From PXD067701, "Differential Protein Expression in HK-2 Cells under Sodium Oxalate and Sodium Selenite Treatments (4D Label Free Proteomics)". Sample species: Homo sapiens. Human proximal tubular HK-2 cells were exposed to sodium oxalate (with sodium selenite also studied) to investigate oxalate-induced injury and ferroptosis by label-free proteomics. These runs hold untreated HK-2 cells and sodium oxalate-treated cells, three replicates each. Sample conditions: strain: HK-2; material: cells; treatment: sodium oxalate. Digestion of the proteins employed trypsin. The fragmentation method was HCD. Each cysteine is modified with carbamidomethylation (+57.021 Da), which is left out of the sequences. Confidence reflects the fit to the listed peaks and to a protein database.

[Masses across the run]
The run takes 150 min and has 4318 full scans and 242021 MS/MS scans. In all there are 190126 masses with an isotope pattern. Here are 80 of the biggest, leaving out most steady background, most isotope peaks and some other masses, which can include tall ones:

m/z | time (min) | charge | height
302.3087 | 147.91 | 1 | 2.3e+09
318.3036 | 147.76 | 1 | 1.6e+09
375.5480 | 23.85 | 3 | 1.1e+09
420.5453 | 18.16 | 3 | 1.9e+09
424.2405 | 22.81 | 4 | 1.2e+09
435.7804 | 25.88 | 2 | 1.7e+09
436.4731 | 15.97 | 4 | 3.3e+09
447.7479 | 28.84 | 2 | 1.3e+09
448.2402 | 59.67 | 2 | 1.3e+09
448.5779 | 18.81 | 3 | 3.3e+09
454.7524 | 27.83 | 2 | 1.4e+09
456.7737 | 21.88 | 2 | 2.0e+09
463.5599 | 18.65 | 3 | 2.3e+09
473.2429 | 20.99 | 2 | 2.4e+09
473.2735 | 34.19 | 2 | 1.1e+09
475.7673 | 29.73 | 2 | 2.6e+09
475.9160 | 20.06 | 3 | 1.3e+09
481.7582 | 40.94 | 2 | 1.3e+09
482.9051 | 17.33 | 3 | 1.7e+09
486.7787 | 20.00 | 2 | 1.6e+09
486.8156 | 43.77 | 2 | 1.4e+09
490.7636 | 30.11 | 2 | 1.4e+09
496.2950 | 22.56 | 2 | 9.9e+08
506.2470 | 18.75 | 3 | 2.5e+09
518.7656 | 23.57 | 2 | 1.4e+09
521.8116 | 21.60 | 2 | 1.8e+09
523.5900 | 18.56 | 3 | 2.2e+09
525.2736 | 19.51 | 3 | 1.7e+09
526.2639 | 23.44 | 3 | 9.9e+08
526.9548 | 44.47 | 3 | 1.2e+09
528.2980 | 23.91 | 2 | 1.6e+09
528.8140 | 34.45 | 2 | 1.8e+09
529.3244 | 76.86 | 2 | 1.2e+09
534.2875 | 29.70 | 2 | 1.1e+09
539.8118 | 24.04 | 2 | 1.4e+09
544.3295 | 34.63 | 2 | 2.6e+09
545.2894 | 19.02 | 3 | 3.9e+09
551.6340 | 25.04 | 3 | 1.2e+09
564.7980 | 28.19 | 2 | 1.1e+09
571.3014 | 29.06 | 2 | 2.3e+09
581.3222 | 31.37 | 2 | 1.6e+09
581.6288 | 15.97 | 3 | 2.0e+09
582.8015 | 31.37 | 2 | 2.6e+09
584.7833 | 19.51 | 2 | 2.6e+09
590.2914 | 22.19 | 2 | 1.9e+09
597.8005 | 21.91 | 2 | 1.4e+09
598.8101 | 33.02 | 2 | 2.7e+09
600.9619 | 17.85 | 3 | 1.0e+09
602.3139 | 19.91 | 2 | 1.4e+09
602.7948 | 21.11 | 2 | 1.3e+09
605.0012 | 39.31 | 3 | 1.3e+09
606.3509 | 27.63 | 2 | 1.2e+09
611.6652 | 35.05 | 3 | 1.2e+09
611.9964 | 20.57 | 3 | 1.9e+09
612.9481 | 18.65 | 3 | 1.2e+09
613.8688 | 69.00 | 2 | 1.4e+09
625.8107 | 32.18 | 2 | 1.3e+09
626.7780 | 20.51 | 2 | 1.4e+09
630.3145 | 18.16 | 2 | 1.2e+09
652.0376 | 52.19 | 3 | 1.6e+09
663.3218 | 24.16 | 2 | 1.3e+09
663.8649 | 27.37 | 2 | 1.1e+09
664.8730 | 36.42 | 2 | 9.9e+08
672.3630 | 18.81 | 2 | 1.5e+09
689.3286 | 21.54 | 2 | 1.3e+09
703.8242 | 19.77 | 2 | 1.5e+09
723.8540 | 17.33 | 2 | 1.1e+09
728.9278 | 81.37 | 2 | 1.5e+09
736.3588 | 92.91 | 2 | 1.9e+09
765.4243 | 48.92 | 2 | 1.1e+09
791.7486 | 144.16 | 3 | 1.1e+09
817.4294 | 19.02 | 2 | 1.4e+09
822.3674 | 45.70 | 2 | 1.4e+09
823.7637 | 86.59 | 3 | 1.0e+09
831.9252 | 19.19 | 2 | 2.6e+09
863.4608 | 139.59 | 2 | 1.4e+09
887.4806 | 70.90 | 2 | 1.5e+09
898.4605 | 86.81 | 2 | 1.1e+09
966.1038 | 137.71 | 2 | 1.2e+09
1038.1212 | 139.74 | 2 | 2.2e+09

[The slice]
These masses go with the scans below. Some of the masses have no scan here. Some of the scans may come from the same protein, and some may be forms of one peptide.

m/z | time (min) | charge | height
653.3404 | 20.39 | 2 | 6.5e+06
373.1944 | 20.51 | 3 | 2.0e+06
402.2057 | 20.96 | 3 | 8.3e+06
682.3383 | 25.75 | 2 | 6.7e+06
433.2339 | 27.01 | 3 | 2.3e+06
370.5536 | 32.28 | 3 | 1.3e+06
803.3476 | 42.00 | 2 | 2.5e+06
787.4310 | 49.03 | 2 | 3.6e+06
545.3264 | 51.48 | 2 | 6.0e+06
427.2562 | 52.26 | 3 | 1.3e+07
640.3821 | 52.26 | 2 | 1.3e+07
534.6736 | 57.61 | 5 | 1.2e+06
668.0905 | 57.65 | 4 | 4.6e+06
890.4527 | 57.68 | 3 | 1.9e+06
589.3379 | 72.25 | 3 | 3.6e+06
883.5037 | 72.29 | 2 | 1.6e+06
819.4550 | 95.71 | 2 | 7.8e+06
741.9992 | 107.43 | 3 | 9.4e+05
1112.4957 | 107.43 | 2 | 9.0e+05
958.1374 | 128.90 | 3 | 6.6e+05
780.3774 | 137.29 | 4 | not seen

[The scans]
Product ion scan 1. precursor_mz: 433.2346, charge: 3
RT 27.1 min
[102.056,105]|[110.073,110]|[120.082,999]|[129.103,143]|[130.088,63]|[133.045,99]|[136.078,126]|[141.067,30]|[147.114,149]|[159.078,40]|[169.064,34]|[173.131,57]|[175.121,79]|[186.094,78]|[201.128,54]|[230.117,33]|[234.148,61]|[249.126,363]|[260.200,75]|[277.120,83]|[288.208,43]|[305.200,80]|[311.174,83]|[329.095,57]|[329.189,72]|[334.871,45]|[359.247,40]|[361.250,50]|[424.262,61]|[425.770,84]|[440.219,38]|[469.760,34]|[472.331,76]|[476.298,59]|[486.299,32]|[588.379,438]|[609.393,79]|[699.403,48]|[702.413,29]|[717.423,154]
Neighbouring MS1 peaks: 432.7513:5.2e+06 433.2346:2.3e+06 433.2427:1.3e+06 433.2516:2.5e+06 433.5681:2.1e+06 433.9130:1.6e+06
First choice: EGCTGALHILAR
Confidence in the match: 99%
From: Catenin beta-1 (CTNNB1, P35222) (or a close relative)
Marked peaks:
102.056: a1
110.073: imm H
133.045: imm C(cam)
159.078: a2
169.064: b2-H2O
175.121: y1
305.200: y5 2+
329.095: b3-H2O
359.247: y3
425.770: y8 2+
472.331: y4
476.298: y9 2+
609.393: y5

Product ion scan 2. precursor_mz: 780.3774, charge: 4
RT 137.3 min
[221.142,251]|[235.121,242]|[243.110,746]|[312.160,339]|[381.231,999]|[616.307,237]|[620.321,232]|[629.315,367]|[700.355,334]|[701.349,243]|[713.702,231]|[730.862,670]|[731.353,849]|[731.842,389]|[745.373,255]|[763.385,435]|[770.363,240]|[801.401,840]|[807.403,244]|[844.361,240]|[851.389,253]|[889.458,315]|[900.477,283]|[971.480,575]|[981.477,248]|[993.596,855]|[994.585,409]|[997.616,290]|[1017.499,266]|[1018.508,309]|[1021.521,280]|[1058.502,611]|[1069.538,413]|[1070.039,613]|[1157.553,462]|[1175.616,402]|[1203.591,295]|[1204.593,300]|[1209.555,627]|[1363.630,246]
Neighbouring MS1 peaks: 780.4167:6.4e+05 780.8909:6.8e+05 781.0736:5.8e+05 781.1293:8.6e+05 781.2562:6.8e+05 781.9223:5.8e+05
First choice: YPSSNPESPVVIFYSEIGSEEFSNFHR
Confidence in the match: 60%
Next best: anything else - 40%
From: UDP-glucose:glycoprotein glucosyltransferase 1 (UGGT1, Q9NYU2), if the peptide is right
Marked peaks:
243.110: b2-H2O
807.403: y6
844.361: b8-H2O
851.389: y14 2+
1157.553: b11

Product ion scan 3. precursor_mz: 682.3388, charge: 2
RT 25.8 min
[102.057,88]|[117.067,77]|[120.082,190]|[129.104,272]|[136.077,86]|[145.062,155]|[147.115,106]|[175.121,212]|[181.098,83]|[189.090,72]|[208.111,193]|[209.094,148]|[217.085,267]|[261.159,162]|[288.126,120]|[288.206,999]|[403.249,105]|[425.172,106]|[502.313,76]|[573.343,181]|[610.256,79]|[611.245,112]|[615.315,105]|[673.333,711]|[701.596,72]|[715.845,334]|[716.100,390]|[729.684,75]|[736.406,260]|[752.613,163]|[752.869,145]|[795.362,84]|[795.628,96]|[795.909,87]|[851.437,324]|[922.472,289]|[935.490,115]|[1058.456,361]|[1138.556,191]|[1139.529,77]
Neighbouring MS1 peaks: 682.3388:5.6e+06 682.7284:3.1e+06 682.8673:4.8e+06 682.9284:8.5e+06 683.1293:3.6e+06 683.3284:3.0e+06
First choice: QPSEADYAVDIR
Confidence in the match: 99%
From: UDP-glucose:glycoprotein glucosyltransferase 1 (UGGT1, Q9NYU2)
Marked peaks:
102.057: imm E
136.077: imm Y
175.121: y1
189.090: int SE-CO
208.111: b2-H2O
209.094: b2-NH3
217.085: int SE
288.206: y2
425.172: b4-NH3
573.343: y5
610.256: b6-H2O
611.245: b6-NH3
673.333: parent-H2O 2+
736.406: y6
851.437: y7
922.472: y8
1058.456: b10-H2O
1138.556: y10

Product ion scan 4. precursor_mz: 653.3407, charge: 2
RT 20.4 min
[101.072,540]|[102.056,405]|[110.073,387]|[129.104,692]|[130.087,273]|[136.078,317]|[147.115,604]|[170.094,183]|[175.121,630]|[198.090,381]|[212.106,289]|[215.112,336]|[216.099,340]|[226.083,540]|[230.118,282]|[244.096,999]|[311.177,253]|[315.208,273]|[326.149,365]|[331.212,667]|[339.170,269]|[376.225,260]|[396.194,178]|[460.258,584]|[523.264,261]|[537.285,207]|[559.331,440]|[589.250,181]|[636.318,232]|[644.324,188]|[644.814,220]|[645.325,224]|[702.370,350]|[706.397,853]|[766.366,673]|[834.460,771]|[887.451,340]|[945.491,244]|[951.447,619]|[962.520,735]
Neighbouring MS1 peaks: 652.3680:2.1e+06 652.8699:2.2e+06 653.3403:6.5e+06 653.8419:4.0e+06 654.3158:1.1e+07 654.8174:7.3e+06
First choice: GGTQQQFVEGVR
Confidence in the match: 99%
From: Catenin beta-1 (CTNNB1, P35222)
Marked peaks:
101.072: imm Q
102.056: imm E
175.121: y1
198.090: b3-H2O
216.099: b3
326.149: b4-H2O
331.212: y3
460.258: y4
537.285: y9-NH3 2+
559.331: y5
706.397: y6
834.460: y7
945.491: y8-NH3
962.520: y8

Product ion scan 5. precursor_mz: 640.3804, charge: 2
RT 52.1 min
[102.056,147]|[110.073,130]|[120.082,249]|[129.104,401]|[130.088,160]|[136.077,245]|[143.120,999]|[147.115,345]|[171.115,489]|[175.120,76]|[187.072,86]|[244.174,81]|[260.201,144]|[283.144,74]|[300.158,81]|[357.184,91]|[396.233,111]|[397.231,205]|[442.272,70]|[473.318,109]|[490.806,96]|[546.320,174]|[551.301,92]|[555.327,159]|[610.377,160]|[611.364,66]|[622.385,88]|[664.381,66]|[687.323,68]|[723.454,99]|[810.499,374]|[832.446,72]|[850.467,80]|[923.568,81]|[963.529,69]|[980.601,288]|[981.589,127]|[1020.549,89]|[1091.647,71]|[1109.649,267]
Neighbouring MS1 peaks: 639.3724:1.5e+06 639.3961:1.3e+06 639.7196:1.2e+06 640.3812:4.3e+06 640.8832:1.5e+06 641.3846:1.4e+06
First choice: GIEGLSLHNVLK
Confidence in the match: 99%
From: UDP-glucose:glycoprotein glucosyltransferase 1 (UGGT1, Q9NYU2)
Marked peaks:
102.056: imm E
110.073: imm H
129.104: y1-H2O
130.088: y1-NH3
143.120: a2
147.115: y1
171.115: b2
187.072: int EG
260.201: y2
300.158: b3
357.184: b4
397.231: y7-NH3 2+
473.318: y4
490.806: y9 2+
546.320: y10-H2O 2+
555.327: y10 2+
610.377: y5
723.454: y6
810.499: y7
923.568: y8
980.601: y9
1020.549: b10
1091.647: y10-H2O
1109.649: y10

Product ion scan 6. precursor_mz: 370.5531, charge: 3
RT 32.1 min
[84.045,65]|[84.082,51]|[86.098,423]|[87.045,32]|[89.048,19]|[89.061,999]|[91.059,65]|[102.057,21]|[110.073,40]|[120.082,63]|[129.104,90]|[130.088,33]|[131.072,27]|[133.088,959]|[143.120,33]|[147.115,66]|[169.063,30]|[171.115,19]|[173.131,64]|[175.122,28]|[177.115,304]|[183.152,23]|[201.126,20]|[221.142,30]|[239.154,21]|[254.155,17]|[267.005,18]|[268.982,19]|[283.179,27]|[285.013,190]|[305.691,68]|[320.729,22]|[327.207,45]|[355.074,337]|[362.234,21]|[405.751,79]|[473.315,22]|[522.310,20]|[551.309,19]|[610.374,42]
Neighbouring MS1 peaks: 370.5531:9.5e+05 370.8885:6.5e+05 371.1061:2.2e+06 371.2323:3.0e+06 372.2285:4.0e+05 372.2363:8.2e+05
Relative to scan 5, this peptide measures about 170.11 Da lighter. The peaks in common include scan 5's y1, y4 and y5. Shifted by that mass, divided by the ion's charge: scan 5's y9 2+ to 405.751 (y7 2+ here).
First choice: EGLSLHNVLK
Confidence in the match: 90%
From: UDP-glucose:glycoprotein glucosyltransferase 1 (UGGT1, Q9NYU2)
Marked peaks:
84.045: imm E-H2O
84.082: imm K-NH3
86.098: imm L/I
102.057: a1
110.073: imm H
129.104: y1-H2O
130.088: y1-NH3
147.115: y1
169.063: b2-H2O
305.691: y5 2+
362.234: y6 2+
405.751: y7 2+
473.315: y4
610.374: y5

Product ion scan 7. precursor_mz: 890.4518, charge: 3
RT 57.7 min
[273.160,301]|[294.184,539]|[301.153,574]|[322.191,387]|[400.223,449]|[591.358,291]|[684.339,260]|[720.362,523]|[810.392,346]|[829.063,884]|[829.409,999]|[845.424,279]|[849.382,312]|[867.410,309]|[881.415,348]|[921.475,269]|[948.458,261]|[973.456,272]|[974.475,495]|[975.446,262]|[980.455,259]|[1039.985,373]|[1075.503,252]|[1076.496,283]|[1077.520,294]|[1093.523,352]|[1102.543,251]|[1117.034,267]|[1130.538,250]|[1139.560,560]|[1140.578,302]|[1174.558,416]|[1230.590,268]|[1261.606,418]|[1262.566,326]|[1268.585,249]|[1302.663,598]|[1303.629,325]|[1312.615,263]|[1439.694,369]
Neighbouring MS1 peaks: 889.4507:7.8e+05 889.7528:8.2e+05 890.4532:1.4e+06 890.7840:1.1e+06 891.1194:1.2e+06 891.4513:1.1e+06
First choice: ALHDEEATIIHHYAFSENPTVFK
Confidence in the match: 90%
From: Beta-1,3-glucosyltransferase (B3GLCT, Q6Y288)
Marked peaks:
294.184: y2
322.191: b3
591.358: y5
684.339: b12 2+
720.362: y12 2+
829.063: y21 3+
845.424: y14 2+
849.382: b8-H2O
921.475: y8
980.455: b9
1039.985: b18 2+
1117.034: y19 2+
1130.538: b20-NH3 2+
1139.560: y10
1174.558: y20 2+
1230.590: b11
1439.694: y12

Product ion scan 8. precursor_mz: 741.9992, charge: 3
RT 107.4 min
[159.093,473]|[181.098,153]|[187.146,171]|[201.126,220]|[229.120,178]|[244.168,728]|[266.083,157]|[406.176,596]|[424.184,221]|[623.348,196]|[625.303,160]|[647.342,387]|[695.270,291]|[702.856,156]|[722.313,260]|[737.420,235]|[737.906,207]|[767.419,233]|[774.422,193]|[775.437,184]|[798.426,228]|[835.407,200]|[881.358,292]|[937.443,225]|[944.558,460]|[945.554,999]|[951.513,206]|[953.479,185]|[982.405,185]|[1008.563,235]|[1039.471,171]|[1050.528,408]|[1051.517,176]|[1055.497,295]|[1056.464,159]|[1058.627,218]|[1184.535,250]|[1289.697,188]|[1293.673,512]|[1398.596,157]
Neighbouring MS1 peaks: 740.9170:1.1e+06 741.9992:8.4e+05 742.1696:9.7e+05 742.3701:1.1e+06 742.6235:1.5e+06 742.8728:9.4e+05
First choice: LPQEWLWCETWCDDASK
Confidence in the match: 85%
Next best: anything else - 15%
From: UDP-glucose:glycoprotein glucosyltransferase 1 (UGGT1, Q9NYU2)
Marked peaks:
159.093: imm W
695.270: y6
767.419: b6
881.358: y7
982.405: y8

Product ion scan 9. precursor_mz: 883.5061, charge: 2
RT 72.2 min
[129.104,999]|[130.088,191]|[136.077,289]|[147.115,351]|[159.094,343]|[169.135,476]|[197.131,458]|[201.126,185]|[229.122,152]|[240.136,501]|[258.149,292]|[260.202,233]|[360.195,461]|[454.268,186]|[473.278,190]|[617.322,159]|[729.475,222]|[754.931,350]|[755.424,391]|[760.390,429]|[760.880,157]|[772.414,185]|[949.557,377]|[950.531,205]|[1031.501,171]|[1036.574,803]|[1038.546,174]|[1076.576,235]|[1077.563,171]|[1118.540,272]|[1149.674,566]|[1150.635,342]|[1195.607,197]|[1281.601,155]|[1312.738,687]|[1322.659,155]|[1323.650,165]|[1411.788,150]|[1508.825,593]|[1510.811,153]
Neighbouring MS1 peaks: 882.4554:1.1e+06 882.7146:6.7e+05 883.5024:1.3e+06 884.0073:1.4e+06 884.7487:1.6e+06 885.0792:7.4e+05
First choice: KEPVYLSGYGVELAIK
Confidence in the match: 99%
From: UDP-glucose:glycoprotein glucosyltransferase 1 (UGGT1, Q9NYU2)
Marked peaks:
129.104: y1-H2O
130.088: y1-NH3
136.077: imm Y
147.115: y1
169.135: int PV-CO
197.131: int PV
201.126: int LS
229.122: int VE
240.136: b2-H2O
258.149: b2
260.202: y2
360.195: int PVY
454.268: b4
473.278: int PVYL
617.322: b5
754.931: y14 2+
949.557: y9
1036.574: y10
1149.674: y11
1312.738: y12
1322.659: b12
1411.788: y13
1508.825: y14

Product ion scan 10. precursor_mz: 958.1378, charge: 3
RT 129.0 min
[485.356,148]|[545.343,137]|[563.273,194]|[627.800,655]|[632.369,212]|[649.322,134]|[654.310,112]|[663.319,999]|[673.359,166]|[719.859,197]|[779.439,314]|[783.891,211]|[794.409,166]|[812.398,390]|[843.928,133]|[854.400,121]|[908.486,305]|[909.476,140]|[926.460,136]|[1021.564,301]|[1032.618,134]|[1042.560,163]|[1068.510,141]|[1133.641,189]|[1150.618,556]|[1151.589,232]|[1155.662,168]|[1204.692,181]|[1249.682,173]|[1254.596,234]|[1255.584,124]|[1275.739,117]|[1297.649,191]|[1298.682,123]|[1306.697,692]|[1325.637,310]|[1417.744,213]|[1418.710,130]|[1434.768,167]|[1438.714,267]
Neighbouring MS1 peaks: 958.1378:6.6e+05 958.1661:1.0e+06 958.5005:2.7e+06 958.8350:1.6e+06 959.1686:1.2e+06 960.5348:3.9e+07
First choice: LTFEYRVSEM[+15.9949]WNEVHEEKEQAAK picked at isotope +3
Confidence in the match: 40%
Next best: anything else - 60%
From: Serine/threonine-protein phosphatase 2A activator (PTPA, Q15257), if the peptide is right
Marked peaks:
563.273: b9 2+
627.800: b10-H2O 2+
649.322: y11 2+
654.310: b5
909.476: b7
1151.589: y10-NH3
1254.596: y20 2+
1255.584: b10-NH3
1297.649: y11

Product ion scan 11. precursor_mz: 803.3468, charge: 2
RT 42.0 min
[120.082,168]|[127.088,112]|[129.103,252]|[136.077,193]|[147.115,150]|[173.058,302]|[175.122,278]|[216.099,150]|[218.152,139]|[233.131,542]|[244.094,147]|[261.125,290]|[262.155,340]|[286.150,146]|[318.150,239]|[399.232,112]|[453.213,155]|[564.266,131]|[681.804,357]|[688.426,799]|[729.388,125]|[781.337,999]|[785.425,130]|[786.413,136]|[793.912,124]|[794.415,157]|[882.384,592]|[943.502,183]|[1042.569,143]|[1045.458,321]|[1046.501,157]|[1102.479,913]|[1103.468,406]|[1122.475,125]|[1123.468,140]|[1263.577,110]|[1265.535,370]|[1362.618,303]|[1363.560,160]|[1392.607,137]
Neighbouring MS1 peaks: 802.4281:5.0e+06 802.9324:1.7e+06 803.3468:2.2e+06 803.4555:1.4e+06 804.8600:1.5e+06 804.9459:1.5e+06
First choice: DGAPYGYTPFCDSR
Confidence in the match: 99%
From: UDP-glucose:glycoprotein glucosyltransferase 1 (UGGT1, Q9NYU2) (or a close relative)
Marked peaks:
120.082: imm F
136.077: imm Y
173.058: b2
175.122: y1
216.099: a3
233.131: int PY-CO
244.094: b3
261.125: int PY
262.155: y2
318.150: int PYG
681.804: y11 2+
781.337: y6
882.384: y7
1045.458: y8
1102.479: y9
1265.535: y10
1362.618: y11

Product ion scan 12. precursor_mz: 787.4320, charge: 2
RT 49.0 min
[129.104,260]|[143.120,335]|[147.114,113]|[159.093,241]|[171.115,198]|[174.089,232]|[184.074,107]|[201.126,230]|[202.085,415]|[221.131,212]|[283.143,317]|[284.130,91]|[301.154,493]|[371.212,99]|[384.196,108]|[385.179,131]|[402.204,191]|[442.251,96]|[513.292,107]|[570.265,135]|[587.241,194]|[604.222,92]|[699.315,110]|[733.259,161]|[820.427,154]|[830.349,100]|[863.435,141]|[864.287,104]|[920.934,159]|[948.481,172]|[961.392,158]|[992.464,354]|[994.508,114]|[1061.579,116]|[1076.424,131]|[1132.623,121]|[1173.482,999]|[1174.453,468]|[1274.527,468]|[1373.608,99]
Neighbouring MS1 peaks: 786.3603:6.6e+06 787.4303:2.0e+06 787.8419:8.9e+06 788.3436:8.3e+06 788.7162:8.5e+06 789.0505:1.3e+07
First choice: AIWAALQTQTSNAAK
Confidence in the match: 90%
From: UDP-glucose:glycoprotein glucosyltransferase 1 (UGGT1, Q9NYU2)
Marked peaks:
129.104: y1-H2O
147.114: y1
159.093: imm W
201.126: y2-NH3
371.212: b3
402.204: y8-NH3 2+
442.251: b4
513.292: b5
820.427: y8
948.481: y9
1061.579: y10
1132.623: y11
Probably mixed in: NSVTPDMMEEMYK, charge 2, m/z 787.84; its peaks: b2 202.085, b3 301.154, y4 570.265, y5 699.315, y6 830.349, y7 961.392, y8 1076.424, y9 1173.482, y10 1274.527

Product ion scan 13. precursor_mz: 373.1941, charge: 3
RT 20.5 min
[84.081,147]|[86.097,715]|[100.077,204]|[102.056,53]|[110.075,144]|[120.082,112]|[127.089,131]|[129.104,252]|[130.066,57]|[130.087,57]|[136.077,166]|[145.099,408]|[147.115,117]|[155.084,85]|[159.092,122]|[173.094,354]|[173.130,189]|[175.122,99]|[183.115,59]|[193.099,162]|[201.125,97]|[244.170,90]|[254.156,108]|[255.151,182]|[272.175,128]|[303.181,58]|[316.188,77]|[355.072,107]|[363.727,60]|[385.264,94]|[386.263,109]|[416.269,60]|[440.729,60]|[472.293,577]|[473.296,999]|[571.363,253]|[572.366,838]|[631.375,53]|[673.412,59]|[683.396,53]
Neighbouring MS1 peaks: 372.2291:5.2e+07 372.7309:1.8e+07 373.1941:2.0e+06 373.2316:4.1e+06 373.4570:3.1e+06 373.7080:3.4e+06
First choice: not identified

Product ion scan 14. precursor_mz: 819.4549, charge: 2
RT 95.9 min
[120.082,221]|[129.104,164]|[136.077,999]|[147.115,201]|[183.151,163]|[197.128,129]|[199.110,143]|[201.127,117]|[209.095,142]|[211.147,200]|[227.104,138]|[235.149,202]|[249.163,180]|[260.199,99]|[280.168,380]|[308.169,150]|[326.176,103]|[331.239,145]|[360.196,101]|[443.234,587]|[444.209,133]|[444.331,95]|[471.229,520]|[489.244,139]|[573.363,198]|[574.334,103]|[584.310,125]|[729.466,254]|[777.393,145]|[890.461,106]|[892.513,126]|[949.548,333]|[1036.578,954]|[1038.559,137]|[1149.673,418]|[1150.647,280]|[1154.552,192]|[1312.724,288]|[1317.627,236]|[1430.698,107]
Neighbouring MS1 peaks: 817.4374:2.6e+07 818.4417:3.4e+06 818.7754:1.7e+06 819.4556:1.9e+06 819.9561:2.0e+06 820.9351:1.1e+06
Compared with scan 9, this peptide measures about 128.10 Da lighter. The peaks in common include scan 9's y1, y2, y9, y10, y11 and y12.
First choice: EPVYLSGYGVELAIK
Confidence in the match: 99%
From: UDP-glucose:glycoprotein glucosyltransferase 1 (UGGT1, Q9NYU2)
Marked peaks:
129.104: y1-H2O
136.077: imm Y
147.115: y1
199.110: a2
201.127: int LS
209.095: b2-H2O
227.104: b2
260.199: y2
308.169: b3-H2O
326.176: b3
331.239: y3
360.196: int PVY
444.331: y4
471.229: b4-H2O
489.244: b4
573.363: y5
584.310: b5-H2O
729.466: y7
892.513: y8
949.548: y9
1036.578: y10
1149.673: y11
1312.724: y12

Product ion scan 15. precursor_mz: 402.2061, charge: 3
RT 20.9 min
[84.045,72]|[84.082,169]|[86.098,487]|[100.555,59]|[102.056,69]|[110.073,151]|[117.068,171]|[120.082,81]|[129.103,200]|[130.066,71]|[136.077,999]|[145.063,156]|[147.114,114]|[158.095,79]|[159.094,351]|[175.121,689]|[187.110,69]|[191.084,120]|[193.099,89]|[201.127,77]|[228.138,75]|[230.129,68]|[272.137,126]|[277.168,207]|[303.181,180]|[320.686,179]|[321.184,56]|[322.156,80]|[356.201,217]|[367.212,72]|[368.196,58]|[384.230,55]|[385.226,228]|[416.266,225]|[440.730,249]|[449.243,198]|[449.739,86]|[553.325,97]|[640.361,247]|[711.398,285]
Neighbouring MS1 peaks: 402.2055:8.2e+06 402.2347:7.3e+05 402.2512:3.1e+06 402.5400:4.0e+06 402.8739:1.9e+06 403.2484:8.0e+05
First choice: SGYWASHLAGR
Confidence in the match: 99%
From: UDP-glucose:glycoprotein glucosyltransferase 1 (UGGT1, Q9NYU2)
Marked peaks:
86.098: imm L/I
110.073: imm H
117.068: a2
136.077: imm Y
145.063: b2
158.095: y1-NH3
159.094: imm W
175.121: y1
277.168: y5 2+
303.181: y3
320.686: y6 2+
356.201: y7 2+
416.266: y4
440.730: y8-NH3 2+
449.243: y8 2+
553.325: y5
640.361: y6
711.398: y7

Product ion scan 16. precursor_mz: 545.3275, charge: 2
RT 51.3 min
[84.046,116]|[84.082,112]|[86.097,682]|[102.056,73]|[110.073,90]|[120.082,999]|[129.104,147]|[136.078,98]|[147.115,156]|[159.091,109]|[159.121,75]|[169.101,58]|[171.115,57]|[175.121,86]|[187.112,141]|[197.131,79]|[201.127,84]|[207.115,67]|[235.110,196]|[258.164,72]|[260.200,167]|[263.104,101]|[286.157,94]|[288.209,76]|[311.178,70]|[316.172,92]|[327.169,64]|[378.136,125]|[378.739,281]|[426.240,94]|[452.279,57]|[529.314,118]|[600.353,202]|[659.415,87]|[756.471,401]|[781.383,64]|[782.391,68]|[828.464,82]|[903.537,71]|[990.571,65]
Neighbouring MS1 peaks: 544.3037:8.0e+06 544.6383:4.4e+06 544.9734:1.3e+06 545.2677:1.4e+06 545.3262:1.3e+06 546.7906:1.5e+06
First choice: no confident match

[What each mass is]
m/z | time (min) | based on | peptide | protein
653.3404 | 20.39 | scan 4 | GGTQQQFVEGVR | CTNNB1
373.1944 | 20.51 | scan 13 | unlabelled | -
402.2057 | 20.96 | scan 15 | SGYWASHLAGR | UGGT1
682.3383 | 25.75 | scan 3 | QPSEADYAVDIR | UGGT1
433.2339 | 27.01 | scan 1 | EGCTGALHILAR | CTNNB1 (or a close relative)
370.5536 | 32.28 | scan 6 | EGLSLHNVLK | UGGT1
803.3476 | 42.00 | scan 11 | DGAPYGYTPFCDSR | UGGT1 (or a close relative)
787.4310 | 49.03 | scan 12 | AIWAALQTQTSNAAK | UGGT1
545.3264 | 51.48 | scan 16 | unlabelled | -
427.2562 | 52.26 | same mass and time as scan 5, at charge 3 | GIEGLSLHNVLK | UGGT1
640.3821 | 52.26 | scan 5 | GIEGLSLHNVLK | UGGT1
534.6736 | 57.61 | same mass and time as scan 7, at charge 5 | ALHDEEATIIHHYAFSENPTVFK | B3GLCT
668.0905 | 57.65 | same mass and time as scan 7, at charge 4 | ALHDEEATIIHHYAFSENPTVFK | B3GLCT
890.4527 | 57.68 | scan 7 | ALHDEEATIIHHYAFSENPTVFK | B3GLCT
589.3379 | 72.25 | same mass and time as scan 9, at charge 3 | KEPVYLSGYGVELAIK | UGGT1
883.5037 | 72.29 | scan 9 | KEPVYLSGYGVELAIK | UGGT1
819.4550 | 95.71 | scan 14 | EPVYLSGYGVELAIK | UGGT1
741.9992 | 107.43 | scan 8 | LPQEWLWCETWCDDASK | UGGT1
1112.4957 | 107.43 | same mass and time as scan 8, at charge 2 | LPQEWLWCETWCDDASK | UGGT1
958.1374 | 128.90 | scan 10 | LTFEYRVSEM[+15.9949]WNEVHEEKEQAAK picked at isotope +3 (only a guess) | PTPA, if the peptide is right
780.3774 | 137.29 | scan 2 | YPSSNPESPVVIFYSEIGSEEFSNFHR (uncertain) | UGGT1, if the peptide is right

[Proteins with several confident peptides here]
- Scans 1 and 4: 2 peptides of Catenin beta-1 (CTNNB1, P35222). These scans cover residues 554-565 and 571-582 of its 781 residues. 1 of the peptides could also come from a close relative.
- Scans 3, 5, 6, 8, 9, 11, 12, 14 and 15: 9 peptides of UDP-glucose:glycoprotein glucosyltransferase 1 (UGGT1, Q9NYU2). These scans cover residues 236-251, 428-439, 443-454, 813-827, 1376-1389, 1400-1410 and 1468-1484 of its 1555 residues. 1 of the peptides could also come from a close relative. Scan 2 may belong here too.